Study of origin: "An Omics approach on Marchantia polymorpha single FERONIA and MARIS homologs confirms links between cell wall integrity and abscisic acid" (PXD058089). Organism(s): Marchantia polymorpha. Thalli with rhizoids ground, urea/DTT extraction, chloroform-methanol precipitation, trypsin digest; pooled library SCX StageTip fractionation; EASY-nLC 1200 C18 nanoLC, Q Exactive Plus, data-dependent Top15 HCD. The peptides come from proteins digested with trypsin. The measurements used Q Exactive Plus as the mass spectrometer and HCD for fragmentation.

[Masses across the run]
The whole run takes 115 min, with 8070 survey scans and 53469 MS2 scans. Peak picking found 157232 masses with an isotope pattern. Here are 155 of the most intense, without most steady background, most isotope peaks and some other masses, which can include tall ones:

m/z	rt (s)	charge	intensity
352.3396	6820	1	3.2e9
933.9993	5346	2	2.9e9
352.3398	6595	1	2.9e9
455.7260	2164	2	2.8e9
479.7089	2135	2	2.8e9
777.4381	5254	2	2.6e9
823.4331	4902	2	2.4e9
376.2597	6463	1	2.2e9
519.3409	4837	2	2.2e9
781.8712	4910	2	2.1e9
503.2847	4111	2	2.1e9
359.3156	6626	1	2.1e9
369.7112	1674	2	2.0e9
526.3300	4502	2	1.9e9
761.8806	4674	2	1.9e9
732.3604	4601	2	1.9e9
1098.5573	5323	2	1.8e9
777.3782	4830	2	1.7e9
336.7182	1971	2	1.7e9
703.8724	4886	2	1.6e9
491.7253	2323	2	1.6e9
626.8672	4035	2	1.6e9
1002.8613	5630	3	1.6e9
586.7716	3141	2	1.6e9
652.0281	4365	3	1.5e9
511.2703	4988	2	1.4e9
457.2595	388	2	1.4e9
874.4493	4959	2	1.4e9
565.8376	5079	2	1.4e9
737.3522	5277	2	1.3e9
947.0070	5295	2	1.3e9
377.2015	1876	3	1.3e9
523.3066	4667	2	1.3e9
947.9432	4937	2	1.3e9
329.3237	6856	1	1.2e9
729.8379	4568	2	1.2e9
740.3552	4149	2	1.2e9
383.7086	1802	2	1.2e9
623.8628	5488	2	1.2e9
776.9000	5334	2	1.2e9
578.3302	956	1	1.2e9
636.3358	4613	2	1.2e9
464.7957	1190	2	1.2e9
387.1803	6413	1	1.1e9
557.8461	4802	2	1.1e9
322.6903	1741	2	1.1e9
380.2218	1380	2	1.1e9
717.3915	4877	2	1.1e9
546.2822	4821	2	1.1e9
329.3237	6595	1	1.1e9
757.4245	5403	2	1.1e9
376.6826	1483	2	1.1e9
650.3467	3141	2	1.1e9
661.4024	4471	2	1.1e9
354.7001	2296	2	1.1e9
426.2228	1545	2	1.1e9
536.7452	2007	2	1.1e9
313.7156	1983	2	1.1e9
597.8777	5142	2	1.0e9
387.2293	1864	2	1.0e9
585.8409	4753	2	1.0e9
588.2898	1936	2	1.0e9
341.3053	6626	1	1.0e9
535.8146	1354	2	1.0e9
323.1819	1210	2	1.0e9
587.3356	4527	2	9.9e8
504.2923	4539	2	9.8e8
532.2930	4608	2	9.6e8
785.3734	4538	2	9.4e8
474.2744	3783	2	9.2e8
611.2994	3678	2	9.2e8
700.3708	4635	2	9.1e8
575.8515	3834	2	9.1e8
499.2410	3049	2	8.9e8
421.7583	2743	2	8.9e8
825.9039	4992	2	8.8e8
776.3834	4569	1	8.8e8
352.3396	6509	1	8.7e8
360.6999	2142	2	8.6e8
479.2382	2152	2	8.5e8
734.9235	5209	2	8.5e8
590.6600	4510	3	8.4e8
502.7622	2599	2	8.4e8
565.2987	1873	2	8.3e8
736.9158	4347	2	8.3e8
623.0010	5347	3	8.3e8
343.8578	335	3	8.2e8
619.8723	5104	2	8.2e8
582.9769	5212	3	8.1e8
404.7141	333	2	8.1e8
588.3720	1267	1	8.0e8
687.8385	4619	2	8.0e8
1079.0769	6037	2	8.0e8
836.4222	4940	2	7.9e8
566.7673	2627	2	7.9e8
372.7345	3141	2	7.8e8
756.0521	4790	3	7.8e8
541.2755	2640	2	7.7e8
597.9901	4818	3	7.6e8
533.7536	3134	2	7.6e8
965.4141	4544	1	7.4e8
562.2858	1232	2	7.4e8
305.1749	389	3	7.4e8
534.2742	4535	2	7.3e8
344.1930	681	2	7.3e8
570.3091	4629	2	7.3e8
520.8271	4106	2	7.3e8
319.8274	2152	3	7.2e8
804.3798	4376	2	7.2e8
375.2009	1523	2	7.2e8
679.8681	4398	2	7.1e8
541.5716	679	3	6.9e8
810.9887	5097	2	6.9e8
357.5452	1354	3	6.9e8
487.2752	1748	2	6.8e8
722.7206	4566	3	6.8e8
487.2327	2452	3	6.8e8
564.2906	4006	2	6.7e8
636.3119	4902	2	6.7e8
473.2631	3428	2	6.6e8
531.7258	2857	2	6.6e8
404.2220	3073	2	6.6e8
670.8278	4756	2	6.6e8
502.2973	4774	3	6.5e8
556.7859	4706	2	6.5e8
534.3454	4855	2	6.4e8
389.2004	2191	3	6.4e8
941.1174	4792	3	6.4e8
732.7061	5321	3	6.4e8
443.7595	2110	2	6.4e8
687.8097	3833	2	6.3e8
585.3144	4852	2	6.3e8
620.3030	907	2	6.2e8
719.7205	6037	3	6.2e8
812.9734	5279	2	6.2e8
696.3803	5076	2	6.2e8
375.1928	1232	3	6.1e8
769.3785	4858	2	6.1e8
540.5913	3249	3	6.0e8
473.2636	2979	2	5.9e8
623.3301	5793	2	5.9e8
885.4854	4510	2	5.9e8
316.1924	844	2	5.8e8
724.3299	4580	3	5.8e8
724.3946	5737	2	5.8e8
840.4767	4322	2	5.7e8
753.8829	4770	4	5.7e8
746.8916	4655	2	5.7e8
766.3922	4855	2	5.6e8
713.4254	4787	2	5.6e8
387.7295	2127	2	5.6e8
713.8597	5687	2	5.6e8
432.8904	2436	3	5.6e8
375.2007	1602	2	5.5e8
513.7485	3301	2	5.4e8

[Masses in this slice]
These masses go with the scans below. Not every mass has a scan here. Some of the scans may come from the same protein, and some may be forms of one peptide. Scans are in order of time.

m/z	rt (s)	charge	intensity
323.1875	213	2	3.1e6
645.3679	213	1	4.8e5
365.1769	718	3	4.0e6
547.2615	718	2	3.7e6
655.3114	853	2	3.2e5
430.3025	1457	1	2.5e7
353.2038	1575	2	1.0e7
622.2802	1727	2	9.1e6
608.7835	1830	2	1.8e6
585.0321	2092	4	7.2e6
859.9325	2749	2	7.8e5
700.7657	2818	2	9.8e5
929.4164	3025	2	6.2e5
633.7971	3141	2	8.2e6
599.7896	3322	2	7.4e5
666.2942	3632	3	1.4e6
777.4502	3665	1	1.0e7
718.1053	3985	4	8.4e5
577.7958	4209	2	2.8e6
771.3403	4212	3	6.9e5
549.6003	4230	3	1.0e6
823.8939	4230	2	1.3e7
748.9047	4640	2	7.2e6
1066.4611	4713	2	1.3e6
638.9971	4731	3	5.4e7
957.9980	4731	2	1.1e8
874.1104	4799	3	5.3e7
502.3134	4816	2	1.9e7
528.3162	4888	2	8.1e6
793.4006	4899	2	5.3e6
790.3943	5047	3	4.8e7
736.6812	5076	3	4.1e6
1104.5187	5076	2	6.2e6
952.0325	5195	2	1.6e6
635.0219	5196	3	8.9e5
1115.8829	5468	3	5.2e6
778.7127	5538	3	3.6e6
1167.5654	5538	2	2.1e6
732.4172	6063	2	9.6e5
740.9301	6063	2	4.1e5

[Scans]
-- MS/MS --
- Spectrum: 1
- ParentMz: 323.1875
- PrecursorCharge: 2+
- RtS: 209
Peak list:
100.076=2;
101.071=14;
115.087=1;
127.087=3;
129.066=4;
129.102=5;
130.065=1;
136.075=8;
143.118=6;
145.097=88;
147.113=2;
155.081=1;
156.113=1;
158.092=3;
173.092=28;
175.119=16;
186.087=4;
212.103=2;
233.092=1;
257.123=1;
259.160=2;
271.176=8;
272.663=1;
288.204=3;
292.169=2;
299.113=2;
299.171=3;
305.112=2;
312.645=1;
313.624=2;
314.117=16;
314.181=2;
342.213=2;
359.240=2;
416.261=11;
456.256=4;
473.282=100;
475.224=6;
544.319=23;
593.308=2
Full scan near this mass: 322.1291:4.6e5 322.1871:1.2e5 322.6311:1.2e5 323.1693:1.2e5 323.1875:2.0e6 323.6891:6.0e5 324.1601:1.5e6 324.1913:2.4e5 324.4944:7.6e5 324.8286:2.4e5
Best match: TAGGAIR
Probability: 0.99
Protein: Uncharacterized protein (AXG93_3818s1330, A0A176VJM2)
Peak identities: 473.282 is y5 | 145.097 is a2 | 173.092 is b2 | 544.319 is y6 | 175.119 is y1 | 101.071 is int. AG-CO | 416.261 is y4 | 271.176 is y2-NH3 | 129.066 is int. AG | 456.256 is y5-NH3 | 186.087 is int. AGG | 299.171 is int. GGAI | 288.204 is y2 | 158.092 is y1-NH3 | 359.240 is y3 | 212.103 is b3-H2O | 342.213 is y3-NH3 | 314.181 is prec-H2O++ | 257.123 is int. AGGA | 272.663 is y6++ | 155.081 is b2-H2O

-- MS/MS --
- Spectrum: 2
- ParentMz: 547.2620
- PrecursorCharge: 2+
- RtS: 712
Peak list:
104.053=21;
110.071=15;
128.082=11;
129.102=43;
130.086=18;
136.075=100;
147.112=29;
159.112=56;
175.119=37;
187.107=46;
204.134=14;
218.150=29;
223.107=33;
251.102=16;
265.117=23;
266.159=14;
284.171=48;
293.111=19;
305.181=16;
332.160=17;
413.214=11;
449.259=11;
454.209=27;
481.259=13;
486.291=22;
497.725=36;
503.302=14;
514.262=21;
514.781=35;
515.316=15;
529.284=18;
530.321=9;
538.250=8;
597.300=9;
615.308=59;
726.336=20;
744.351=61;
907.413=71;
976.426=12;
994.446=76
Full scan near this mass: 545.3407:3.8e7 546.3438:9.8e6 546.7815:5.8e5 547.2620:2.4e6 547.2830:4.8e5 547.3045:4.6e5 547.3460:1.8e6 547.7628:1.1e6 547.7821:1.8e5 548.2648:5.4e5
Best match: VSYETTEHK
Probability: 0.99
Protein: U1 small nuclear ribonucleoprotein 70 kDa (AXG93_4773s1500, A0A176WLQ9)
Peak identities: 136.075 is immonium Y | 994.446 is y8 | 907.413 is y7 | 744.351 is y6 | 615.308 is y5 | 159.112 is a2 | 284.171 is y2 | 187.107 is b2 | 129.102 is y1-H2O | 497.725 is y8++ | 223.107 is int. SY-CO | 147.112 is y1 | 454.209 is y7++ | 265.117 is int. YE-CO | 514.262 is y4 | 726.336 is y6-H2O | 293.111 is int. YE | 130.086 is y1-NH3 | 332.160 is b3-H2O | 251.102 is int. SY | 110.071 is immonium H | 266.159 is y2-H2O | 976.426 is y8-H2O | 413.214 is y3 | 597.300 is y5-H2O | 538.250 is prec-H2O++

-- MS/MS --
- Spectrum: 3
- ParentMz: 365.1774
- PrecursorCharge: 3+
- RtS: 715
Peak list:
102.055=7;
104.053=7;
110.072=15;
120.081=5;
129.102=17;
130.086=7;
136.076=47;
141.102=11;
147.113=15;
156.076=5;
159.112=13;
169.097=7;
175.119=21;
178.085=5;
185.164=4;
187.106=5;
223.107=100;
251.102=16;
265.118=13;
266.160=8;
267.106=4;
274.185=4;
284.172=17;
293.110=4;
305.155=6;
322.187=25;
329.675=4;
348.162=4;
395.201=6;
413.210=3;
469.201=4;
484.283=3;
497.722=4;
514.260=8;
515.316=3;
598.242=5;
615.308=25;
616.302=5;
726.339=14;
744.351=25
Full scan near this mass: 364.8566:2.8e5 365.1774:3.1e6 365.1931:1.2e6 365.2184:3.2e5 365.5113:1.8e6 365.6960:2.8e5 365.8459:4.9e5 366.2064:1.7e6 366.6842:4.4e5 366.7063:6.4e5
Same neutral mass as scan 2, in a different charge state and at about the same time. The peaks in common include scan 2's b2, y1, y2, y3, y4, y5, y6 and y8++.
Best match: VSYETTEHK
Probability: 0.99
Protein: U1 small nuclear ribonucleoprotein 70 kDa (AXG93_4773s1500, A0A176WLQ9)
Peak identities: 223.107 is int. SY-CO | 136.076 is immonium Y | 615.308 is y5 | 744.351 is y6 | 284.172 is y2 | 129.102 is y1-H2O | 251.102 is int. SY | 110.072 is immonium H | 147.113 is y1 | 726.339 is y6-H2O | 265.118 is int. YE-CO | 159.112 is a2 | 266.160 is y2-H2O | 514.260 is y4 | 102.055 is immonium E | 169.097 is b2-H2O | 130.086 is y1-NH3 | 395.201 is y3-H2O | 187.106 is b2 | 497.722 is y8++ | 293.110 is int. YE | 267.106 is int. EH | 469.201 is int. TTEH | 413.210 is y3

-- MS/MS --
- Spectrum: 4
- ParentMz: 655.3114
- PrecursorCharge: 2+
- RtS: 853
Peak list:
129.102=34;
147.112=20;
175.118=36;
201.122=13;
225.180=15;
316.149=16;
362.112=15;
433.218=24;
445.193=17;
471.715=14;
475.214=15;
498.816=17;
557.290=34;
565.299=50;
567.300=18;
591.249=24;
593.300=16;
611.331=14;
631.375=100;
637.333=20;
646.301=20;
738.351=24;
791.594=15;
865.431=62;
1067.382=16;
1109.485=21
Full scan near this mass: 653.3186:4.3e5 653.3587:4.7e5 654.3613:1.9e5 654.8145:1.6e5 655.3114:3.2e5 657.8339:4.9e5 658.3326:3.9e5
Best match: VTDEPNSPASHR
Probability: 0.80
Protein: Uncharacterized protein (AXG93_48s1110, A0A176VWI1), if the peptide is right
Peak identities: 865.431 is y8 | 175.118 is y1 | 433.218 is y8++ | 1109.485 is y10 | 646.301 is prec-H2O++ | 567.300 is y5 | 445.193 is b4 | 316.149 is b3 | 201.122 is b2

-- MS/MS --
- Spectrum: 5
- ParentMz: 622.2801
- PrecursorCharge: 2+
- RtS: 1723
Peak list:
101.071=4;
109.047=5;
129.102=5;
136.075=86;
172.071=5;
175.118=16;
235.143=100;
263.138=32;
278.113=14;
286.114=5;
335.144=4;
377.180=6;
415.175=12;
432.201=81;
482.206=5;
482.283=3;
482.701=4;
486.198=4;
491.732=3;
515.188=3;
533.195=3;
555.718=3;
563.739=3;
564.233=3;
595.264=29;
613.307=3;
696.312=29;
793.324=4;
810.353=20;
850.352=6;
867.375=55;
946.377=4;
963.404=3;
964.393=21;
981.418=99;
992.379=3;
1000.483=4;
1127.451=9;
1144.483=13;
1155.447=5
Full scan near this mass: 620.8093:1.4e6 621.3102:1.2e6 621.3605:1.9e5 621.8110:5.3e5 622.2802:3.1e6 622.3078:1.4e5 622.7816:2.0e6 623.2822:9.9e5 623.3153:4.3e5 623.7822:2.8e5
Best match: VYNGNTYPC(cam)R
Probability: 0.99
Protein: Xyloglucan endotransglucosylase/hydrolase (AXG93_700s1030, A0A176WQ26)
Peak identities: 235.143 is a2 | 981.418 is y8 | 136.075 is immonium Y | 432.201 is y3 | 867.375 is y7 | 263.138 is b2 | 696.312 is y5 | 595.264 is y4 | 964.393 is y8-NH3 | 810.353 is y6 | 175.118 is y1 | 278.113 is int. YN | 1144.483 is y9 | 415.175 is y3-NH3 | 1127.451 is y9-NH3 | 850.352 is y7-NH3 | 377.180 is b3 | 172.071 is int. NG | 482.206 is y8-H2O++ | 286.114 is int. NGN | 482.701 is y8-NH3++ | 793.324 is y6-NH3 | 963.404 is y8-H2O | 563.739 is y9-H2O++ | 564.233 is y9-NH3++

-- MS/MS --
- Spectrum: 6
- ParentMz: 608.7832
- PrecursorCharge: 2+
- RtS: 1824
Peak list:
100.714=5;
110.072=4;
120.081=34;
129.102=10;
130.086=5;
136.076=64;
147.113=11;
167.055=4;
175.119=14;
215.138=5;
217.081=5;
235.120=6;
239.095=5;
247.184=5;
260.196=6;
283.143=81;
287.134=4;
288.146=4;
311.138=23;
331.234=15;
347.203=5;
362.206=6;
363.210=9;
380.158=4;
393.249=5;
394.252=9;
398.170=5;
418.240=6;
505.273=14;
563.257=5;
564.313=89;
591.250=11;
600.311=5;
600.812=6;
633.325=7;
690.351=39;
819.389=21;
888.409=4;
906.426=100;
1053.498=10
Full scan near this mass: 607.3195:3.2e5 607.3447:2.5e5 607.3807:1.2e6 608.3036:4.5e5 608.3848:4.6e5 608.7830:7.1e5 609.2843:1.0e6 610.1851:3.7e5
Best match: YFSEGQSAATR
Probability: 0.99
Protein: Uncharacterized protein (AXG93_4689s1230, A0A176WKF0)
Peak identities: 906.426 is y9 | 283.143 is a2 | 136.076 is immonium Y | 690.351 is y7 | 120.081 is immonium F | 311.138 is b2 | 819.389 is y8 | 175.119 is y1 | 505.273 is y5 | 1053.498 is y10 | 633.325 is y6 | 418.240 is y4 | 217.081 is int. SE | 398.170 is b3 | 347.203 is y3 | 380.158 is b3-H2O | 287.134 is int. QSA | 888.409 is y9-H2O

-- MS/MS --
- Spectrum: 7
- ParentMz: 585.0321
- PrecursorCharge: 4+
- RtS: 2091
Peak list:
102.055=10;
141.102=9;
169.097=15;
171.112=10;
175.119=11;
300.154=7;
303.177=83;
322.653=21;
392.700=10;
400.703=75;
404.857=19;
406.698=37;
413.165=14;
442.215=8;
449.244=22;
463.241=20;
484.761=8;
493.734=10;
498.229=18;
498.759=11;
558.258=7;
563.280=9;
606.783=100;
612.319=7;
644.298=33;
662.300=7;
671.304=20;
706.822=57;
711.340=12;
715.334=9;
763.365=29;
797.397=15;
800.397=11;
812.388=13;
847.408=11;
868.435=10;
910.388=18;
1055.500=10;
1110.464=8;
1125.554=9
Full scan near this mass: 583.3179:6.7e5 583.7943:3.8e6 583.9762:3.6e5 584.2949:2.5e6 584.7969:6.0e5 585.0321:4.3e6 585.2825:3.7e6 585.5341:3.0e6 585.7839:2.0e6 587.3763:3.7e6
Best match: no peptide assigned

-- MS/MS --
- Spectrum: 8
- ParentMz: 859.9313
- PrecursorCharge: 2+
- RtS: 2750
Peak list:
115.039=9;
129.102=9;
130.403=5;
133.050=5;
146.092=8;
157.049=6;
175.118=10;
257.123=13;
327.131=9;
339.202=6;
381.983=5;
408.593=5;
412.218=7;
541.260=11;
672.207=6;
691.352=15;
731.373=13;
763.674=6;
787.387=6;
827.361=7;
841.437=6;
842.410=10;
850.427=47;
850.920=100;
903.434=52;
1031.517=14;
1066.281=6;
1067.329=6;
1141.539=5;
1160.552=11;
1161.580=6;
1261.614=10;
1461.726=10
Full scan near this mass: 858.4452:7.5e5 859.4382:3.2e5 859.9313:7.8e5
Best match: QQSLTEKPDAINSMR with an M+1 precursor
Probability: 0.99
Protein: Uncharacterized protein (MARPO_0031s0138, A0A2R6X7U4)
Peak identities: 850.920 is prec-NH3++ | 903.434 is y8 | 850.427 is prec-H2O++ | 691.352 is y6 | 1031.517 is y9 | 257.123 is b2 | 731.373 is y13++ | 1160.552 is y10 | 541.260 is b5-NH3 | 1261.614 is y11 | 1461.726 is y13 | 175.118 is y1 | 327.131 is b3-NH3 | 412.218 is int. KPDA

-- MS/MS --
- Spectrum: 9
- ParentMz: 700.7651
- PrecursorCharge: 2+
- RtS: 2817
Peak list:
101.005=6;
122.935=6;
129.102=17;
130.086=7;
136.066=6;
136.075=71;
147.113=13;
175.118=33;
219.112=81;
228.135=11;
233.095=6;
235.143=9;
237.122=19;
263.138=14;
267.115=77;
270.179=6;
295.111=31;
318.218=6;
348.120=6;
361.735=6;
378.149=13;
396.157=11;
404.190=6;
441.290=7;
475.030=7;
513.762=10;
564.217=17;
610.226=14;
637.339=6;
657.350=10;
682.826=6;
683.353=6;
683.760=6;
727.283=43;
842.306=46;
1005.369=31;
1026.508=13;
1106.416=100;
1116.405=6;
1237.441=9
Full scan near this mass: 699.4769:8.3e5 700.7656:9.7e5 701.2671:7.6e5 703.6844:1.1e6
Best match: YMTYDYC(cam)NDR
Probability: 0.99
Protein: Xyloglucan endotransglucosylase/hydrolase (AXG93_700s1030, A0A176WQ26)
Peak identities: 1106.416 is y8 | 267.115 is a2 | 136.075 is immonium Y | 842.306 is y6 | 727.283 is y5 | 175.118 is y1 | 1005.369 is y7 | 295.111 is b2 | 564.217 is y4 | 610.226 is y9-H2O++ | 378.149 is b3-H2O | 396.157 is b3 | 233.095 is int. MT | 404.190 is y3

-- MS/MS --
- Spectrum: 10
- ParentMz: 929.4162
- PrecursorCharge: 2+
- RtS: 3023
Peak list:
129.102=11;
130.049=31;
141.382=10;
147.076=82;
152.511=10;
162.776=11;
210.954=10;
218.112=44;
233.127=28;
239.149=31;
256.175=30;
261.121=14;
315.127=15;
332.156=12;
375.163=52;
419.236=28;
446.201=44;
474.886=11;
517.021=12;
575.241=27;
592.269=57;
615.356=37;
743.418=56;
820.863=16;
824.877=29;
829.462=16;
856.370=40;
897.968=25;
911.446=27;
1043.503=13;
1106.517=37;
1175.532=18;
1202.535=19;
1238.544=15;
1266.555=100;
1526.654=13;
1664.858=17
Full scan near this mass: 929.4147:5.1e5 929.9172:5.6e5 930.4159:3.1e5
Best match: VRYPVQSM(ox)EC(cam)PYNAQ
Probability: 0.99
Protein: Xyloglucan endotransglucosylase/hydrolase (AXG93_700s1030, A0A176WQ26)
Peak identities: 1266.555 is b10 | 147.076 is y1 | 592.269 is y5 | 743.418 is b6 | 375.163 is int. PYN | 218.112 is y2 | 446.201 is int. PYNA | 856.370 is b14++ | 1106.517 is b9 | 615.356 is b5 | 239.149 is b2-NH3 | 130.049 is y1-NH3 | 256.175 is b2 | 233.127 is int. YP-CO | 419.236 is b3 | 575.241 is y5-NH3 | 820.863 is b13++ | 315.127 is y3-NH3 | 261.121 is int. YP | 1526.654 is b12 | 332.156 is y3

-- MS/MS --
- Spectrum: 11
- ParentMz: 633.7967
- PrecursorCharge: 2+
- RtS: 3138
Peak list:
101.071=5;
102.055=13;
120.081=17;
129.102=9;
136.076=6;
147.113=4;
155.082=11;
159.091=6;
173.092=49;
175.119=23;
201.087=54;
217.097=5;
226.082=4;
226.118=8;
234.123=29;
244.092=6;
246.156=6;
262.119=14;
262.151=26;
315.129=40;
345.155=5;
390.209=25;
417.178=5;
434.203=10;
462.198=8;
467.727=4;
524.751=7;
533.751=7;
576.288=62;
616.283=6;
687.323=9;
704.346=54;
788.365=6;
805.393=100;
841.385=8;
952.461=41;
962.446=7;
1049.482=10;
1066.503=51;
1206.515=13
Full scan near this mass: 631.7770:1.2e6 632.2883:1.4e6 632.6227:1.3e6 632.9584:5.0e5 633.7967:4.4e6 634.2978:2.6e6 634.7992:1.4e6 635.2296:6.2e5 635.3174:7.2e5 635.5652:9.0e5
Best match: AENFTQWQSR
Probability: 0.99
Protein: Uncharacterized protein (AXG93_3818s1330, A0A176VJM2)
Peak identities: 805.393 is y6 | 576.288 is y4 | 201.087 is b2 | 704.346 is y5 | 1066.503 is y8 | 173.092 is a2 | 952.461 is y7 | 315.129 is b3 | 234.123 is int. NF-CO | 262.151 is y2 | 390.209 is y3 | 175.119 is y1 | 120.081 is immonium F | 262.119 is int. NF | 102.055 is immonium E | 1049.482 is y8-NH3 | 434.203 is a4 | 687.323 is y5-NH3 | 462.198 is b4 | 533.751 is y8++ | 524.751 is y8-H2O++ | 788.365 is y6-NH3 | 244.092 is int. EN | 159.091 is immonium W | 101.071 is immonium Q | 467.727 is y7-H2O++ | 226.082 is int. EN-H2O

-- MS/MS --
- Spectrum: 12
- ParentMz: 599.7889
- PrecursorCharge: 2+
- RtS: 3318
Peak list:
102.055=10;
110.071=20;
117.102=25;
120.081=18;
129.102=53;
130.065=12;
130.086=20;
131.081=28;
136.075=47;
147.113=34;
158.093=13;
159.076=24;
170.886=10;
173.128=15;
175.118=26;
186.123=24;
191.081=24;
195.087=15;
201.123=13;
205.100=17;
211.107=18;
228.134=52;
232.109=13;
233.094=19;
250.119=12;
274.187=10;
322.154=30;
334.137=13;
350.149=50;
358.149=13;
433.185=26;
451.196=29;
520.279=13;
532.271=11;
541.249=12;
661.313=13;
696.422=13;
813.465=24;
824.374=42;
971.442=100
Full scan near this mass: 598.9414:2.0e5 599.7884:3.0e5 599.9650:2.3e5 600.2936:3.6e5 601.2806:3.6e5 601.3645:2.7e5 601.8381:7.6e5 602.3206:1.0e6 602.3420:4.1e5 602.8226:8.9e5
Best match: VQFYEEEVR
Probability: 0.95
Protein: Uncharacterized protein (MARPO_0031s0138, A0A2R6X7U4)
Peak identities: 971.442 is y7 | 228.134 is b2 | 136.075 is immonium Y | 824.374 is y6 | 322.154 is y5-H2O++ | 175.118 is y1 | 211.107 is b2-NH3 | 120.081 is immonium F | 661.313 is y5 | 158.093 is y1-NH3 | 541.249 is y8-H2O++ | 532.271 is y4 | 274.187 is y2 | 102.055 is immonium E

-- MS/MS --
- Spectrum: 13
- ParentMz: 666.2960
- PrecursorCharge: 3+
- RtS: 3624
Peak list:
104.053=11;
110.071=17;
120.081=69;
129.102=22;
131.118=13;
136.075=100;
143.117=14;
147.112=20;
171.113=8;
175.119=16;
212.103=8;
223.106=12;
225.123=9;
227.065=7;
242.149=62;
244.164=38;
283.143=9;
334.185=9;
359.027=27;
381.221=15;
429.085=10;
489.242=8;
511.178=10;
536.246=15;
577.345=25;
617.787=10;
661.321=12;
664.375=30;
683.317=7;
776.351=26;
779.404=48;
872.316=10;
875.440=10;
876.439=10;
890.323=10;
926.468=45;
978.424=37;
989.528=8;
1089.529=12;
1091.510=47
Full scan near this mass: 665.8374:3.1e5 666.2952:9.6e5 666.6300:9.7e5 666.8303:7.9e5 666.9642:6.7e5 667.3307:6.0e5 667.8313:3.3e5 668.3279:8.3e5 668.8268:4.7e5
Best match: QDNSTMGSSYFDSPVHPK
Probability: 0.90
Protein: Uncharacterized protein (AXG93_48s1110, A0A176VWI1)
Peak identities: 136.075 is immonium Y | 120.081 is immonium F | 779.404 is y7 | 926.468 is y8 | 244.164 is y2 | 664.375 is y6 | 577.345 is y5 | 129.102 is y1-H2O | 147.112 is y1 | 110.071 is immonium H | 381.221 is y3 | 1089.529 is y9 | 104.053 is immonium M | 890.323 is b9-H2O | 334.185 is int. PVH | 227.065 is b2-NH3

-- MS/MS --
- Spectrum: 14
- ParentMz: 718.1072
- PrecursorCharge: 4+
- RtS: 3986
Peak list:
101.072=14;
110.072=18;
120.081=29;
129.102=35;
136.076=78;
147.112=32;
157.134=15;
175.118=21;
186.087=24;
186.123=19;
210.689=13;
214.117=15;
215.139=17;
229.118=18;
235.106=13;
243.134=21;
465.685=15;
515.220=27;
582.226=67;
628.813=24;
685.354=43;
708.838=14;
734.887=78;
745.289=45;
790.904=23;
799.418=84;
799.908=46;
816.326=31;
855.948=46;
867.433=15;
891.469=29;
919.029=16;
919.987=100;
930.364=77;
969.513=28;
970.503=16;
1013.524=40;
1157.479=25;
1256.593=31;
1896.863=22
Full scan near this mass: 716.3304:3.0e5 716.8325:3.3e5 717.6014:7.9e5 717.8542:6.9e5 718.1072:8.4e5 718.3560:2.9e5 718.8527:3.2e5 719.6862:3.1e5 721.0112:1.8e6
Best match: HTNNN(deam)YANVGAIEVINEPRPQTSAEK with an M+2 precursor
Probability: 0.35
Lower-ranked matches: HTN(deam)NNYANVGAIEVINEPRPQTSAEK with an M+2 precursor, probability 0.30; HTNN(deam)NYANVGAIEVINEPRPQTSAEK with an M+2 precursor, probability 0.25
Protein: glucan 1,3-beta-glucosidase (MARPO_0023s0008, A0A2R6XC23)
Peak identities (top candidate): 919.987 is y17++ | 799.418 is y14++ | 734.887 is y13++ | 136.076 is immonium Y | 930.364 is b8 | 582.226 is b5 | 855.948 is y15++ | 745.289 is b6 | 685.354 is y12++ | 1013.524 is y9 | 129.102 is y1-H2O | 147.112 is y1 | 816.326 is b7 | 891.469 is y16++ | 969.513 is y18++ | 515.220 is b9++ | 1157.479 is b11 | 628.813 is y11++ | 186.087 is int. AN | 790.904 is y14-NH3++ | 243.134 is int. IE | 186.123 is int. NV-CO | 229.118 is int. EV | 110.072 is immonium H | 215.139 is int. IE-CO | 214.117 is int. NV | 465.685 is b8++ | 235.106 is int. YA

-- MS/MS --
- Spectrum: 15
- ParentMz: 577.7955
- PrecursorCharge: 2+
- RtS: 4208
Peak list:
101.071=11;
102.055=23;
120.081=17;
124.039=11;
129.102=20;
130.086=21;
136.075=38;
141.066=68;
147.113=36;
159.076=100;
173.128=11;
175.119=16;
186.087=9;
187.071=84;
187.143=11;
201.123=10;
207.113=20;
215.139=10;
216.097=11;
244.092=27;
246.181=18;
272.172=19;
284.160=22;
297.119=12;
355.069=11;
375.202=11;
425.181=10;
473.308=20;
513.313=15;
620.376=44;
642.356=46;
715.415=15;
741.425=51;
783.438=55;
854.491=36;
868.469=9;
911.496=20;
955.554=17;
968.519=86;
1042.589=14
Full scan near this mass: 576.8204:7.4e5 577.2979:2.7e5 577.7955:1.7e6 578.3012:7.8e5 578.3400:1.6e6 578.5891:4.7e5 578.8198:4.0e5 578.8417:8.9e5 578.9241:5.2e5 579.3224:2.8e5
Best match: GEGGAYFNLVK
Probability: 0.99
Protein: Uncharacterized protein (AXG93_4689s1230, A0A176WKF0)
Peak identities: 159.076 is a2 | 968.519 is y9 | 187.071 is b2 | 783.438 is y6 | 620.376 is y5 | 136.075 is immonium Y | 147.113 is y1 | 244.092 is b3 | 102.055 is immonium E | 130.086 is y1-NH3 | 129.102 is y1-H2O | 911.496 is y8 | 473.308 is y4 | 246.181 is y2 | 120.081 is immonium F | 375.202 is int. FNL | 216.097 is a3 | 425.181 is int. YFN | 186.087 is int. GGA
Probably mixed in: LSTLVEQLPR, charge 2, m/z 578.34; its peaks: 175.119 is y1 | 201.123 is b2 | 272.172 is y2 | 513.313 is y4 | 642.356 is y5 | 741.425 is y6 | 955.554 is y8 | 1042.589 is y9

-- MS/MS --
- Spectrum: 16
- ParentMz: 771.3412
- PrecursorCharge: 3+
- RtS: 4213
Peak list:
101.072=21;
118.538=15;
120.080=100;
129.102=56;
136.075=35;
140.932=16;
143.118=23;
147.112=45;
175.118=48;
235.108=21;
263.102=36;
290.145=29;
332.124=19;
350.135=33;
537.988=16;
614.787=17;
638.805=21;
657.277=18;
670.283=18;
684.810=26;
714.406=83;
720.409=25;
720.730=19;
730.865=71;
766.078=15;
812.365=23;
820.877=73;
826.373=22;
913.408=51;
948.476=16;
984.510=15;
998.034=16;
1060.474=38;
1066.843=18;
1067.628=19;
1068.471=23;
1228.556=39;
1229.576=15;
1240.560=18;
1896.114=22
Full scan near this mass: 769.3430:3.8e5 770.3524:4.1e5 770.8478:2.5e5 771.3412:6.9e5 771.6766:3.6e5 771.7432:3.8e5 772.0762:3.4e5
Best match: FDSFSSPSNNPAFSGVAGHDDR with an M+1 precursor
Probability: 0.90
Protein: Uncharacterized protein (AXG93_48s1110, A0A176VWI1)
Peak identities: 120.080 is immonium F | 820.877 is y16++ | 913.408 is y9 | 175.118 is y1 | 1228.556 is y12 | 1060.474 is y10 | 263.102 is b2 | 350.135 is b3 | 290.145 is y2 | 812.365 is y16-NH3++ | 826.373 is y8 | 235.108 is a2 | 332.124 is b3-H2O | 670.283 is y6 | 614.787 is y12++

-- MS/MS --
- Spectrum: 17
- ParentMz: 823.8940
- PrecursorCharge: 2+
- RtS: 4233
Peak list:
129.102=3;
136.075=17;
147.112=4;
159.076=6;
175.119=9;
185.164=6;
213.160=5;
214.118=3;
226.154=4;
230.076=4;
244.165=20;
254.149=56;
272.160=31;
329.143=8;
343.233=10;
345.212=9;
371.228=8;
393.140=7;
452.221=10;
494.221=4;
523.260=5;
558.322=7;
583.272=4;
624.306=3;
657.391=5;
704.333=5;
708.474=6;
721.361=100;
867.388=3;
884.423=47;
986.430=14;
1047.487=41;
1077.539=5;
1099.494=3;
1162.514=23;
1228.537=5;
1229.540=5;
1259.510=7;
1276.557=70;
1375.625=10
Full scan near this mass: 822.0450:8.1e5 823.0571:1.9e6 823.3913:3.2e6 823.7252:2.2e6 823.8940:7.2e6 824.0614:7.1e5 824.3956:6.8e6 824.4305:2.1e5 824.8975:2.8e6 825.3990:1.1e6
Best match: ASLVNDYYPTAYNR
Probability: 0.99
Protein: glucan 1,3-beta-glucosidase (MARPO_0023s0008, A0A2R6XC23)
Peak identities: 721.361 is y6 | 1276.557 is y10 | 254.149 is b3-H2O | 884.423 is y7 | 1047.487 is y8 | 272.160 is b3 | 1162.514 is y9 | 244.165 is a3 | 136.075 is immonium Y | 452.221 is y3 | 1375.625 is y11 | 343.233 is a4 | 175.119 is y1 | 371.228 is b4 | 329.143 is int. VND | 393.140 is int. NDY | 159.076 is b2 | 185.164 is int. LV-CO | 523.260 is y4 | 213.160 is int. LV | 704.333 is y6-NH3 | 583.272 is b6-NH3 | 230.076 is int. ND | 624.306 is y5 | 214.118 is int. VN

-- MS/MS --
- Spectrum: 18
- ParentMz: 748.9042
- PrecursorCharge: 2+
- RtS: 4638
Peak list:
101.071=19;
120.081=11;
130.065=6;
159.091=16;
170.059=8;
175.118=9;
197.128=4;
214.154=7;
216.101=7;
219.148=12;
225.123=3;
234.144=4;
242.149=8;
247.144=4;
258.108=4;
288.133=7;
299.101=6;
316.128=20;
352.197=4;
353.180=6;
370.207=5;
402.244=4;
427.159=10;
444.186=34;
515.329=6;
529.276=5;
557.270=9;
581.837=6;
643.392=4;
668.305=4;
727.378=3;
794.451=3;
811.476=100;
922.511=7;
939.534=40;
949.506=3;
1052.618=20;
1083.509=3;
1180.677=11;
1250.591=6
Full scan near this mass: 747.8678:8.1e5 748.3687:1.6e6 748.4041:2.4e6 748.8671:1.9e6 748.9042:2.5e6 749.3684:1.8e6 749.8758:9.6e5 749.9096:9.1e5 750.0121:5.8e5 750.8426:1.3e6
Best match: WEQIQPAQLNLR with an M+1 precursor
Probability: 0.99
Protein: Uncharacterized protein (AXG93_3818s1330, A0A176VJM2)
Peak identities: 811.476 is y7 | 939.534 is y8 | 444.186 is b3 | 1052.618 is y9 | 316.128 is b2 | 101.071 is immonium Q | 159.091 is immonium W | 1180.677 is y10 | 427.159 is b3-NH3 | 175.118 is y1 | 557.270 is b4 | 242.149 is int. QI | 214.154 is int. QI-CO | 922.511 is y8-NH3 | 288.133 is a2 | 515.329 is y4 | 370.207 is int. QIQ | 529.276 is a4 | 258.108 is int. EQ | 402.244 is y3 | 643.392 is y5 | 668.305 is b5-NH3 | 794.451 is y7-NH3

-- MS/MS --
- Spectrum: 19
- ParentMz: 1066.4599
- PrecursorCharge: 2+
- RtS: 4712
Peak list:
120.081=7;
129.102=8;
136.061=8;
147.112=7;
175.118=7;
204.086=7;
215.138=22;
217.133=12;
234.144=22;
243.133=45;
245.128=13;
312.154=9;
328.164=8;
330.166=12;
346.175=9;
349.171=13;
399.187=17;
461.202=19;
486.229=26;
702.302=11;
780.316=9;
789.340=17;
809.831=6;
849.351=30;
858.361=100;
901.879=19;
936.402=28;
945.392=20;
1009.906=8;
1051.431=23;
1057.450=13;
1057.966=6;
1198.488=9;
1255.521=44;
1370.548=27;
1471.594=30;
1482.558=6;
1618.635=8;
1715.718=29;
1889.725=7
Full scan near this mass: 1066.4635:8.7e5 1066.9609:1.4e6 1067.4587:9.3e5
Best match: IESSPFTDGFDFSSEHDSK
Probability: 0.99
Protein: Uncharacterized protein (AXG93_48s1110, A0A176VWI1)
Peak identities: 858.361 is y15++ | 243.133 is b2 | 1255.521 is y11 | 1471.594 is y13 | 849.351 is y15-H2O++ | 1715.718 is y15 | 936.402 is y8 | 1370.548 is y12 | 486.229 is y4 | 1051.431 is y9 | 234.144 is y2 | 215.138 is a2 | 945.392 is y17++ | 901.879 is y16++ | 461.202 is int. PFTD | 789.340 is y7 | 399.187 is b4-H2O | 349.171 is y3 | 245.128 is int. PF | 1057.450 is prec-H2O++ | 217.133 is int. PF-CO | 330.166 is b3 | 702.302 is y6 | 1198.488 is y10 | 312.154 is b3-H2O | 346.175 is int. PFT | 129.102 is y1-H2O | 328.164 is int. PFT-H2O | 1009.906 is y18++ | 147.112 is y1 | 120.081 is immonium F | 809.831 is y14++

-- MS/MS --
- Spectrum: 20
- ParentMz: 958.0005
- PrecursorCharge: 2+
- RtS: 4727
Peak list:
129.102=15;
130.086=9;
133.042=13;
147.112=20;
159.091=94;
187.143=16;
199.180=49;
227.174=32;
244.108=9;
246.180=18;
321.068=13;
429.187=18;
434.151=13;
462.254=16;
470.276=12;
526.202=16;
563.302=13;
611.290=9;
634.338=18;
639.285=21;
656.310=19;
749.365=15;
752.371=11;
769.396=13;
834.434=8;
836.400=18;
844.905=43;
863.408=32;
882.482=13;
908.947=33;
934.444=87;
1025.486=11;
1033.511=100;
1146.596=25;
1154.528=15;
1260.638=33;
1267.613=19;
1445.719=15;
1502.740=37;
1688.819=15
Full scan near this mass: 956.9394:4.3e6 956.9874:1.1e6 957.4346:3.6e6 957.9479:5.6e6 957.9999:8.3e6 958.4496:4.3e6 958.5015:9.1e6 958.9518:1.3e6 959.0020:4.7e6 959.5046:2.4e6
Best match: IIWGGQNIVANDATSEVK
Probability: 0.99
Protein: Xyloglucan endotransglucosylase/hydrolase (AXG93_700s1030, A0A176WQ26)
Peak identities: 1033.511 is y10 | 159.091 is immonium W | 934.444 is y9 | 199.180 is a2 | 844.905 is y16++ | 1502.740 is y15 | 1260.638 is y12 | 227.174 is b2 | 863.408 is y8 | 1146.596 is y11 | 147.112 is y1 | 634.338 is y6 | 246.180 is y2 | 836.400 is y16-NH3++ | 429.187 is int. WGGQ | 462.254 is y4 | 749.365 is y7 | 1445.719 is y14 | 1688.819 is y16 | 129.102 is y1-H2O | 882.482 is b8 | 769.396 is b7 | 563.302 is y5 | 470.276 is b4 | 752.371 is b7-NH3 | 130.086 is y1-NH3 | 244.108 is int. WG

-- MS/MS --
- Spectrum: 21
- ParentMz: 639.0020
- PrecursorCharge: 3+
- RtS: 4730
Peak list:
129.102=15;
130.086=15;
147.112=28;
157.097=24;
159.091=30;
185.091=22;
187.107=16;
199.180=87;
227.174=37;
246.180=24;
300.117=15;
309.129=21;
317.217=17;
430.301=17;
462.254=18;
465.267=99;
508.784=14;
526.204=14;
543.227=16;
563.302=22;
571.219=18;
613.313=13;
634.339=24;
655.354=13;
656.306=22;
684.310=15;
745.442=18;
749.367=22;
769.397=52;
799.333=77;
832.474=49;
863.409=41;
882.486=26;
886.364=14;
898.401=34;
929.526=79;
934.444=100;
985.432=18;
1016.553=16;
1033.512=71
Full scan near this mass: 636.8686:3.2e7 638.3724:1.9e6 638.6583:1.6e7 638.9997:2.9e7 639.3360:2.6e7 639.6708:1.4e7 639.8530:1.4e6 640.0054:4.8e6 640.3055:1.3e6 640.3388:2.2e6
Same neutral mass as scan 20, at another charge and at about the same time. Shared peaks include scan 20's y2, y4, y5, y6, y7, y8, y9 and y10.
Best match: IIWGGQNIVANDATSEVK
Probability: 0.99
Protein: Xyloglucan endotransglucosylase/hydrolase (AXG93_700s1030, A0A176WQ26)
Peak identities: 934.444 is y9 | 199.180 is a2 | 1033.512 is y10 | 769.397 is b7 | 863.409 is y8 | 227.174 is b2 | 159.091 is immonium W | 147.112 is y1 | 882.486 is b8 | 634.339 is y6 | 246.180 is y2 | 749.367 is y7 | 563.302 is y5 | 462.254 is y4 | 129.102 is y1-H2O | 130.086 is y1-NH3 | 655.354 is b6

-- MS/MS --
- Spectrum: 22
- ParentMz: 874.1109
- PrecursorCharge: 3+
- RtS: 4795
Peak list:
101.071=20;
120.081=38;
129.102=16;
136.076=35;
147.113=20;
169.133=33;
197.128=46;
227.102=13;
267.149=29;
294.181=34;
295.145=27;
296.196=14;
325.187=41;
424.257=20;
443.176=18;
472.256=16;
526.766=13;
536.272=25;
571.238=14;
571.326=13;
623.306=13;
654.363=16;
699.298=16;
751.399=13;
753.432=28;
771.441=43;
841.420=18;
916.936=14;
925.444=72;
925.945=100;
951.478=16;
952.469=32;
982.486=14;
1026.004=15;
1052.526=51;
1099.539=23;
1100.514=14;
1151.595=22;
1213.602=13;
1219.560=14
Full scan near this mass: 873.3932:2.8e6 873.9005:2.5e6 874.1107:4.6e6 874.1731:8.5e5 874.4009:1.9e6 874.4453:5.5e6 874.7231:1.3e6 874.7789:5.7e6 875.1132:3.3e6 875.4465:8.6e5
Best match: VPVQFSIPETDQQVTAEKAEEFK
Probability: 0.99
Protein: Dienelactone hydrolase domain-containing protein (AXG93_2278s1660, A0A176WIF6)
Peak identities: 925.945 is y16++ iso1 | 925.444 is y16++ | 1052.526 is y9 | 197.128 is b2 | 771.441 is b7 | 325.187 is int. PVQ | 120.081 is immonium F | 294.181 is y2 | 169.133 is a2 | 753.432 is b7-H2O | 1151.595 is y10 | 424.257 is b4 | 147.113 is y1 | 101.071 is immonium Q | 443.176 is int. PETD | 129.102 is y1-H2O | 472.256 is int. PVQF | 951.478 is y8 | 699.298 is int. PETDQQ | 571.238 is int. PETDQ | 916.936 is y16-NH3++ | 296.196 is b3 | 227.102 is int. PE | 526.766 is y9++ | 1213.602 is b11 | 751.399 is y6 | 623.306 is y5 | 571.326 is b5

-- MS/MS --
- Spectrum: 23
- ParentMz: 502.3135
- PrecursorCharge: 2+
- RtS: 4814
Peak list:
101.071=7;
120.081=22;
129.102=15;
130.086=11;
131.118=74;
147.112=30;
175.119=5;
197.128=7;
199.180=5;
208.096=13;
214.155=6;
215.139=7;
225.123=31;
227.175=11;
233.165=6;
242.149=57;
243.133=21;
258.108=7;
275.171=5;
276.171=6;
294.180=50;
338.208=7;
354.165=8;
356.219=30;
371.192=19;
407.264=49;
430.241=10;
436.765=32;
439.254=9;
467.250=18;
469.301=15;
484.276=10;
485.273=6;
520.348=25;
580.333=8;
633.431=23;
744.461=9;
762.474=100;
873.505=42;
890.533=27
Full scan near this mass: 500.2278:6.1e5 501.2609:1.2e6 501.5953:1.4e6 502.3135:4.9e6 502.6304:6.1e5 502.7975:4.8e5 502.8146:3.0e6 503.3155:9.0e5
Best match: LQEIILFK
Probability: 0.99
Protein: Uncharacterized protein (AXG93_48s1110, A0A176VWI1)
Peak identities: 762.474 is y6 | 242.149 is b2 | 294.180 is y2 | 407.264 is y3 | 873.505 is y7-NH3 | 436.765 is y7-H2O++ | 225.123 is b2-NH3 | 356.219 is int. EII | 147.112 is y1 | 890.533 is y7 | 520.348 is y4 | 633.431 is y5 | 120.081 is immonium F | 243.133 is int. EI | 371.192 is b3 | 467.250 is b4-NH3 | 129.102 is y1-H2O | 469.301 is int. EIIL | 130.086 is y1-NH3 | 227.175 is int. II | 484.276 is b4 | 744.461 is y6-H2O | 354.165 is b3-NH3 | 580.333 is b5-NH3 | 215.139 is int. EI-CO | 338.208 is int. EII-H2O | 101.071 is immonium Q | 258.108 is int. QE | 276.171 is y2-H2O | 214.155 is a2 | 199.180 is int. II-CO

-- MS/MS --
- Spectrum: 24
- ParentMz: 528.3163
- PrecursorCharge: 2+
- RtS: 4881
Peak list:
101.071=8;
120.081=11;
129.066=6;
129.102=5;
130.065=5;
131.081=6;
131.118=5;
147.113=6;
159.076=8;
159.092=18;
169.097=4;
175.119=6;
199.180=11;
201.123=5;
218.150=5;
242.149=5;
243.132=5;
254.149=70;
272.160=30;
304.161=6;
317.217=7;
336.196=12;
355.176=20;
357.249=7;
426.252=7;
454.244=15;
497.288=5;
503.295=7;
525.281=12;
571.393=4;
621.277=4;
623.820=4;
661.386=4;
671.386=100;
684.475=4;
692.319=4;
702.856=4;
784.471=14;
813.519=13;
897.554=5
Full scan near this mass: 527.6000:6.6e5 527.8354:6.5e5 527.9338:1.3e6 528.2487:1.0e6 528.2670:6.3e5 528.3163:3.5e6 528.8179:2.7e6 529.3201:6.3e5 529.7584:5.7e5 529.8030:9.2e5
Best match: ASLIPAWVAK
Probability: 0.99
Protein: Dienelactone hydrolase domain-containing protein (AXG93_2278s1660, A0A176WIF6)
Peak identities: 671.386 is y6 | 254.149 is b3-H2O | 272.160 is b3 | 355.176 is int. PAW | 159.092 is immonium W | 454.244 is int. PAWV | 784.471 is y7 | 336.196 is y6++ | 525.281 is int. PAWVA | 159.076 is b2 | 503.295 is y4 | 317.217 is y3 | 147.113 is y1 | 131.081 is a2 | 201.123 is y2-NH3 | 129.102 is y1-H2O | 897.554 is y8 | 218.150 is y2 | 169.097 is int. PA

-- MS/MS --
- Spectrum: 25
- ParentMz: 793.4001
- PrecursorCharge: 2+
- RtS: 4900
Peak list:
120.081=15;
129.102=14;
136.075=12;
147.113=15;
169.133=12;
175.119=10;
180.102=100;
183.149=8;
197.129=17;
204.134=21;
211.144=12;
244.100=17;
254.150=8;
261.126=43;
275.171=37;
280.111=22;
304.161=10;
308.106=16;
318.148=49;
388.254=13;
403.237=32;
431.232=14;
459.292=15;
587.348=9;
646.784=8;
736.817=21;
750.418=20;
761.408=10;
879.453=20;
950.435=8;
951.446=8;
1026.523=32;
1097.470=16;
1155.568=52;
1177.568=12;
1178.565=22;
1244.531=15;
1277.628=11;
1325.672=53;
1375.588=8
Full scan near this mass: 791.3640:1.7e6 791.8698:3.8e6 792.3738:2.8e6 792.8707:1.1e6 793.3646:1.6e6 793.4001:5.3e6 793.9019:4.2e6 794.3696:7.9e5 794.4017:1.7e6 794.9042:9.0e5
Best match: LM(ox)GIEFEYQAIAGK
Probability: 0.99
Protein: Uncharacterized protein (AXG93_3818s1330, A0A176VJM2)
Peak identities: 1325.672 is y12 | 1155.568 is y10 | 318.148 is b3 | 261.126 is b2 | 275.171 is y3 | 403.237 is a4 | 1026.523 is y9 | 204.134 is y2 | 879.453 is y8 | 750.418 is y7 | 197.129 is b2-CH4SO | 120.081 is immonium F | 459.292 is y5 | 147.113 is y1 | 129.102 is y1-H2O | 431.232 is b4 | 388.254 is y4 | 136.075 is immonium Y | 587.348 is y6 | 254.150 is b3-CH4SO

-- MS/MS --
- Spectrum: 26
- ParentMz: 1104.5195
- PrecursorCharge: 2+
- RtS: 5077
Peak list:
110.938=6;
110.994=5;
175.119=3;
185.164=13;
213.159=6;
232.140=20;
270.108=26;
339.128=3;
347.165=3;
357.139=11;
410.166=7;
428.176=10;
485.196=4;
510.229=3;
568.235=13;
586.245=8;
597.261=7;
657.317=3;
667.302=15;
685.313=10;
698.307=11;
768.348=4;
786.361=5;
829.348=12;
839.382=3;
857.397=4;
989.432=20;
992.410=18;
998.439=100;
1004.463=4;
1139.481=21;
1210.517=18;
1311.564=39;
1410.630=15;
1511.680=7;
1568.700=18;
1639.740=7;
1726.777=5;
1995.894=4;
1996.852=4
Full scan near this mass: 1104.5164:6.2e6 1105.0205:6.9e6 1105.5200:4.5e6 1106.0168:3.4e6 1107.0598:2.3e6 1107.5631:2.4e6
Best match: LVPGDSAGTVTAFYMTSYDGR
Probability: 0.99
Protein: Xyloglucan endotransglucosylase/hydrolase (AXG93_700s1030, A0A176WQ26)
Peak identities: 998.439 is y19++ | 1311.564 is y11 | 270.108 is int. PGD | 1139.481 is y9 | 232.140 is y2 | 989.432 is y19-H2O++ | 1568.700 is y14 | 992.410 is y8 | 1210.517 is y10 | 1410.630 is y12 | 185.164 is a2 | 829.348 is y7 | 698.307 is y6 | 357.139 is int. PGDS | 428.176 is int. PGDSA | 597.261 is y5 | 1639.740 is y15 | 1511.680 is y13 | 213.159 is b2 | 1726.777 is y16 | 485.196 is int. PGDSAG | 510.229 is y4 | 347.165 is y3 | 175.119 is y1

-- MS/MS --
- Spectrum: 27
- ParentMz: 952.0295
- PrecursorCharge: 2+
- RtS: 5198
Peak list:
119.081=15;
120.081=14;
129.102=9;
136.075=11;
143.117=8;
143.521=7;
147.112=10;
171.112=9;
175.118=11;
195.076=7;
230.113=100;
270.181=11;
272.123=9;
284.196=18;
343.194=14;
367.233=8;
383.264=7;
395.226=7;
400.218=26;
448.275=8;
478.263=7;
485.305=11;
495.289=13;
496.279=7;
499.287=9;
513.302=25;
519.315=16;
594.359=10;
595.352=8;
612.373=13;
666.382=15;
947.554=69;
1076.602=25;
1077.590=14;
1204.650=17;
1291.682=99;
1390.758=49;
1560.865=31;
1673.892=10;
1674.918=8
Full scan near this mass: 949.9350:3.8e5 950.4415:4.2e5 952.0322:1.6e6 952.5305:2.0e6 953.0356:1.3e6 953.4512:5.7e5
Best match: TQIGLVSQEPALFATSIK
Probability: 0.99
Protein: Uncharacterized protein (AXG93_4689s1230, A0A176WKF0)
Peak identities: 230.113 is b2 | 1291.682 is y12 | 947.554 is y9 | 1390.758 is y13 | 1560.865 is y15 | 400.218 is b4 | 1076.602 is y10 | 513.302 is b5 | 284.196 is int. IGL | 1204.650 is y11 | 519.315 is y5 | 666.382 is y6 | 120.081 is immonium F | 343.194 is b3 | 612.373 is b6 | 495.289 is b5-H2O | 270.181 is int. GLV | 485.305 is a5 | 147.112 is y1 | 594.359 is b6-H2O | 171.112 is int. IG | 129.102 is y1-H2O | 448.275 is y4 | 595.352 is b6-NH3 | 143.117 is int. IG-CO | 383.264 is int. IGLV | 496.279 is b5-NH3

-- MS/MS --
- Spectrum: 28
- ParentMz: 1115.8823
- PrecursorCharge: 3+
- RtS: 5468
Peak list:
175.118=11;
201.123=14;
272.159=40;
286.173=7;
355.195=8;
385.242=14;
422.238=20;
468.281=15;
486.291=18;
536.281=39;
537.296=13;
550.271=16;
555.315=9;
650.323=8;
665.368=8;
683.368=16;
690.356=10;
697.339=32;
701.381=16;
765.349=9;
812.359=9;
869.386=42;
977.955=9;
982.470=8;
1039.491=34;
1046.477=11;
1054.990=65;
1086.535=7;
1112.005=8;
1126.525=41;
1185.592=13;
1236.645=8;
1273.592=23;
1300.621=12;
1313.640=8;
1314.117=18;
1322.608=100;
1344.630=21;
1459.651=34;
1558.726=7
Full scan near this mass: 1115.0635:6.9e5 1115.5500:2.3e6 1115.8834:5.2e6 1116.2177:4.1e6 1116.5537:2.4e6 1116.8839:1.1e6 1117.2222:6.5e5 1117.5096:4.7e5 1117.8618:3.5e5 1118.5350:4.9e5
Best match: SLALTSQPPVQNPGPANNVDAFSGLGDFGGGGFR with an M+1 precursor
Probability: 0.99
Protein: Uncharacterized protein (AXG93_48s1110, A0A176VWI1)
Peak identities: 1054.990 is y22++ | 869.386 is y9 | 1126.525 is y12 | 272.159 is b3 | 536.281 is int. PPVQN | 1459.651 is y15 | 1039.491 is y11 | 697.339 is y7 | 1273.592 is y13 | 1344.630 is y14 | 422.238 is int. QPPV | 1314.117 is y27-NH3++ | 486.291 is b5 | 683.368 is b7-H2O | 701.381 is b7 | 550.271 is y6 | 468.281 is b5-H2O | 385.242 is b4 | 201.123 is b2 | 1046.477 is y22-NH3++ | 175.118 is y1 | 812.359 is y8 | 977.955 is y20++ | 555.315 is b6-H2O | 1236.645 is b12 | 982.470 is y10 | 1112.005 is y23++ | 1086.535 is y33+++ | 1558.726 is y16 | 286.173 is int. ALT

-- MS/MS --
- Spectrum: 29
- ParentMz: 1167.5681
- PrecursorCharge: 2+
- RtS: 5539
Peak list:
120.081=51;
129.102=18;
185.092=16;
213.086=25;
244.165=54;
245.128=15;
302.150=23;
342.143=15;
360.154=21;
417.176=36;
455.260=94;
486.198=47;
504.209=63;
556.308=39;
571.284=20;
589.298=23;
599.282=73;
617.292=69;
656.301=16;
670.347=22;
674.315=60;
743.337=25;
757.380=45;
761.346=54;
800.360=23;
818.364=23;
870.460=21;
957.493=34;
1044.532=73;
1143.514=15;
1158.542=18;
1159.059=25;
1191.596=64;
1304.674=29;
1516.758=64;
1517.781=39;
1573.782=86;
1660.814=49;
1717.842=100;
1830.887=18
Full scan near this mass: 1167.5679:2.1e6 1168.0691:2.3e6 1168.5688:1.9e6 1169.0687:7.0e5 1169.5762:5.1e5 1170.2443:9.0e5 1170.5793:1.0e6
Best match: DPFGSLGSGPDLFSSLSNTPNPK
Probability: 0.99
Protein: Uncharacterized protein (AXG93_48s1110, A0A176VWI1)
Peak identities: 1717.842 is y17 | 455.260 is y4 | 1573.782 is y15 | 1044.532 is y10 | 599.282 is b6-H2O | 617.292 is b6 | 1191.596 is y11 | 1516.758 is y14 | 504.209 is b5 | 674.315 is b7 | 761.346 is b8 | 244.165 is y2 | 120.081 is immonium F | 1660.814 is y16 | 486.198 is b5-H2O | 757.380 is y7 | 556.308 is y5 | 417.176 is b4 | 957.493 is y9 | 1304.674 is y12 | 1159.059 is prec-NH3++ | 213.086 is b2 | 743.337 is b8-H2O | 302.150 is int. PFG | 589.298 is a6 | 818.364 is b9 | 800.360 is b9-H2O | 670.347 is y6 | 870.460 is y8 | 360.154 is b3 | 1158.542 is prec-H2O++ | 129.102 is y1-H2O | 656.301 is b7-H2O | 185.092 is a2 | 342.143 is b3-H2O | 1143.514 is b12 | 245.128 is int. PF

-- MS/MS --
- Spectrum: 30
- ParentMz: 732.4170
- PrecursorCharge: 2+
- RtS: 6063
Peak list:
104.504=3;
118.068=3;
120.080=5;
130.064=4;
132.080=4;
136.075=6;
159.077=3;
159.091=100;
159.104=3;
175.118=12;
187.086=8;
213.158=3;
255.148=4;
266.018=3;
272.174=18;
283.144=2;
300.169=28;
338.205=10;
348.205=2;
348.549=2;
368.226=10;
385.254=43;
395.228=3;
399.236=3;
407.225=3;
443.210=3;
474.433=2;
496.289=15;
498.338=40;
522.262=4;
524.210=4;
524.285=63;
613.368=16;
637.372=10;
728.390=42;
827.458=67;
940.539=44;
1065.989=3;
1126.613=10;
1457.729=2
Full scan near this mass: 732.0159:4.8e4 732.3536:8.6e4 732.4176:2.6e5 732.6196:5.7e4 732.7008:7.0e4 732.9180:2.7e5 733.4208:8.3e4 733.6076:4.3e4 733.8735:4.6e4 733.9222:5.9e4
Best match: (pyro)-QIIWLVDDIPIR
Probability: 0.95
Protein: Xyloglucan endotransglucosylase/hydrolase (AXG93_700s1030, A0A176WQ26)
Peak identities: 159.091 is immonium W | 827.458 is y7 | 524.285 is b4 | 940.539 is y8 | 385.254 is y3 | 728.390 is y6 | 498.338 is y4 | 300.169 is int. IW | 272.174 is int. IW-CO | 613.368 is y5 | 496.289 is a4 | 175.118 is y1 | 637.372 is b5 | 1126.613 is y9 | 368.226 is y3-NH3 | 338.205 is b3 | 443.210 is int. LVDD | 399.236 is int. WLV | 213.158 is int. LV

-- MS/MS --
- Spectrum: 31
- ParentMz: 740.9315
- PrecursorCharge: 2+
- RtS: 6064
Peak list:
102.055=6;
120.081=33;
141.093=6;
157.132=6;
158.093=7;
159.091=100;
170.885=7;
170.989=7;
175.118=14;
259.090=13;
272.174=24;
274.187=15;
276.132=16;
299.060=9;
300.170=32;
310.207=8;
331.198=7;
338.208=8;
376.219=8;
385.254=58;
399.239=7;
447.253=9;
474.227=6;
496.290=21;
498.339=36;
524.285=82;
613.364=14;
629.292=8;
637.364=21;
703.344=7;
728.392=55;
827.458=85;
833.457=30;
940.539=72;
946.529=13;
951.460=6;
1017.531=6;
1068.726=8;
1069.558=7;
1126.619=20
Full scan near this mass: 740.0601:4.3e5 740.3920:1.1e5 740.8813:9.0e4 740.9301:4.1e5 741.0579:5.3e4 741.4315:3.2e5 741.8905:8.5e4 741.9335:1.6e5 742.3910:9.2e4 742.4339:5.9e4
Relative to scan 30, the neutral mass is about 17.03 Da heavier. Shared peaks include that scan's y1, y3, y4, y5, y6, y7, y8 and y9.
Best match: QIIWLVDDIPIR
Probability: 0.95
Protein: Xyloglucan endotransglucosylase/hydrolase (AXG93_700s1030, A0A176WQ26)
Peak identities: 159.091 is immonium W | 827.458 is y7 | 524.285 is b4-NH3 | 940.539 is y8 | 385.254 is y3 | 728.392 is y6 | 498.339 is y4 | 300.170 is int. IW | 272.174 is int. IW-CO | 637.364 is b5-NH3 | 1126.619 is y9 | 175.118 is y1 | 613.364 is y5 | 338.208 is b3-NH3 | 158.093 is y1-NH3 | 399.239 is int. WLV

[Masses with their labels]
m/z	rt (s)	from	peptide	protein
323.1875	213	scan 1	TAGGAIR	Uncharacterized protein (A0A176VJM2)
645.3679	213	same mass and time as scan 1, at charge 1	TAGGAIR	Uncharacterized protein (A0A176VJM2)
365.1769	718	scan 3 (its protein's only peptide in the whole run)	VSYETTEHK	U1 small nuclear ribonucleoprotein 70 kDa (A0A176WLQ9) (rests on one peptide)
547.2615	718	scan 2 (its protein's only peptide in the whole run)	VSYETTEHK	U1 small nuclear ribonucleoprotein 70 kDa (A0A176WLQ9) (rests on one peptide)
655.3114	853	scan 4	VTDEPNSPASHR (uncertain)	Uncharacterized protein (A0A176VWI1), if the peptide is right
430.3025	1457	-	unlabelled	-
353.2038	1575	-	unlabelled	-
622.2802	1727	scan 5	VYNGNTYPC(cam)R	Xyloglucan endotransglucosylase/hydrolase (A0A176WQ26)
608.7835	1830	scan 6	YFSEGQSAATR	Uncharacterized protein (A0A176WKF0)
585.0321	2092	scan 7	unlabelled	-
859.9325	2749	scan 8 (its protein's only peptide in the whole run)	QQSLTEKPDAINSMR with an M+1 precursor	Uncharacterized protein (A0A2R6X7U4) (rests on one peptide)
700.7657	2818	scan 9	YMTYDYC(cam)NDR	Xyloglucan endotransglucosylase/hydrolase (A0A176WQ26)
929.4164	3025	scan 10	VRYPVQSM(ox)EC(cam)PYNAQ	Xyloglucan endotransglucosylase/hydrolase (A0A176WQ26)
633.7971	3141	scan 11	AENFTQWQSR	Uncharacterized protein (A0A176VJM2)
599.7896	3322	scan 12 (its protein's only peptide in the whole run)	VQFYEEEVR	Uncharacterized protein (A0A2R6X7U4) (rests on one peptide)
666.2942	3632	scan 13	QDNSTMGSSYFDSPVHPK	Uncharacterized protein (A0A176VWI1)
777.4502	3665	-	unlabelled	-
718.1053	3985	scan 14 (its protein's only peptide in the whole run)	HTNNN(deam)YANVGAIEVINEPRPQTSAEK with an M+2 precursor (uncertain)	glucan 1,3-beta-glucosidase (A0A2R6XC23) (rests on one peptide)
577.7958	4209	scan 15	GEGGAYFNLVK	Uncharacterized protein (A0A176WKF0)
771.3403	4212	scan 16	FDSFSSPSNNPAFSGVAGHDDR with an M+1 precursor	Uncharacterized protein (A0A176VWI1)
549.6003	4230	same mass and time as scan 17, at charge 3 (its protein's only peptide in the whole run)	ASLVNDYYPTAYNR	glucan 1,3-beta-glucosidase (A0A2R6XC23) (rests on one peptide)
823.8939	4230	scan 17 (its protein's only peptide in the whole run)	ASLVNDYYPTAYNR	glucan 1,3-beta-glucosidase (A0A2R6XC23) (rests on one peptide)
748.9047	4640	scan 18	WEQIQPAQLNLR with an M+1 precursor	Uncharacterized protein (A0A176VJM2)
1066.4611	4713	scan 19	IESSPFTDGFDFSSEHDSK	Uncharacterized protein (A0A176VWI1)
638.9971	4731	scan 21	IIWGGQNIVANDATSEVK	Xyloglucan endotransglucosylase/hydrolase (A0A176WQ26)
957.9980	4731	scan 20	IIWGGQNIVANDATSEVK	Xyloglucan endotransglucosylase/hydrolase (A0A176WQ26)
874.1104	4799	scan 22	VPVQFSIPETDQQVTAEKAEEFK	Dienelactone hydrolase domain-containing protein (A0A176WIF6)
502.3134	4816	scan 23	LQEIILFK	Uncharacterized protein (A0A176VWI1)
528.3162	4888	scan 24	ASLIPAWVAK	Dienelactone hydrolase domain-containing protein (A0A176WIF6)
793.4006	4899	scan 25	LM(ox)GIEFEYQAIAGK	Uncharacterized protein (A0A176VJM2)
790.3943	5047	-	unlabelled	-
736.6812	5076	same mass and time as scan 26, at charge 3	LVPGDSAGTVTAFYMTSYDGR	Xyloglucan endotransglucosylase/hydrolase (A0A176WQ26)
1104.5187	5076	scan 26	LVPGDSAGTVTAFYMTSYDGR	Xyloglucan endotransglucosylase/hydrolase (A0A176WQ26)
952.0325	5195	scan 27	TQIGLVSQEPALFATSIK	Uncharacterized protein (A0A176WKF0)
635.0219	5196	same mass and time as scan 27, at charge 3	TQIGLVSQEPALFATSIK	Uncharacterized protein (A0A176WKF0)
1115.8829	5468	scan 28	SLALTSQPPVQNPGPANNVDAFSGLGDFGGGGFR with an M+1 precursor	Uncharacterized protein (A0A176VWI1)
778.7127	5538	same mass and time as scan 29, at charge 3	DPFGSLGSGPDLFSSLSNTPNPK	Uncharacterized protein (A0A176VWI1)
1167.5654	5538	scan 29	DPFGSLGSGPDLFSSLSNTPNPK	Uncharacterized protein (A0A176VWI1)
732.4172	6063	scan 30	(pyro)-QIIWLVDDIPIR	Xyloglucan endotransglucosylase/hydrolase (A0A176WQ26)
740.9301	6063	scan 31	QIIWLVDDIPIR	Xyloglucan endotransglucosylase/hydrolase (A0A176WQ26)

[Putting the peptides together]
- Scans 1, 11, 18 and 25: 4 peptides of Uncharacterized protein (AXG93_3818s1330, A0A176VJM2). These scans cover residues 241-247, 473-498 and 610-619 of its 727 residues.
- Scans 5, 9, 10, 20, 21, 26, 30 and 31: 6 peptides of Xyloglucan endotransglucosylase/hydrolase (AXG93_700s1030, A0A176WQ26). These scans cover residues 29-46, 74-94, 150-161, 219-228 and 259-283 of its 287 residues.
- Scans 6, 15 and 27: 3 peptides of Uncharacterized protein (AXG93_4689s1230, A0A176WKF0). These scans cover residues 373-383, 487-504 and 1326-1336 of its 1344 residues.
- Scans 8 and 12: 2 peptides of Uncharacterized protein (MARPO_0031s0138, A0A2R6X7U4). These scans cover residues 191-199 and 439-453 of its 1393 residues.
- Scans 13, 16, 19, 23, 28 and 29: 6 peptides of Uncharacterized protein (AXG93_48s1110, A0A176VWI1). These scans cover residues 251-273, 299-332, 628-635, 817-835 and 1093-1132 of its 1189 residues. Scan 4 may belong here too.
- Scans 14 and 17: 2 peptides of glucan 1,3-beta-glucosidase (MARPO_0023s0008, A0A2R6XC23). These scans cover residues 195-234 of its 408 residues.
- Scans 22 and 24: 2 peptides of Dienelactone hydrolase domain-containing protein (AXG93_2278s1660, A0A176WIF6). These scans cover residues 90-99 and 180-202 of its 257 residues.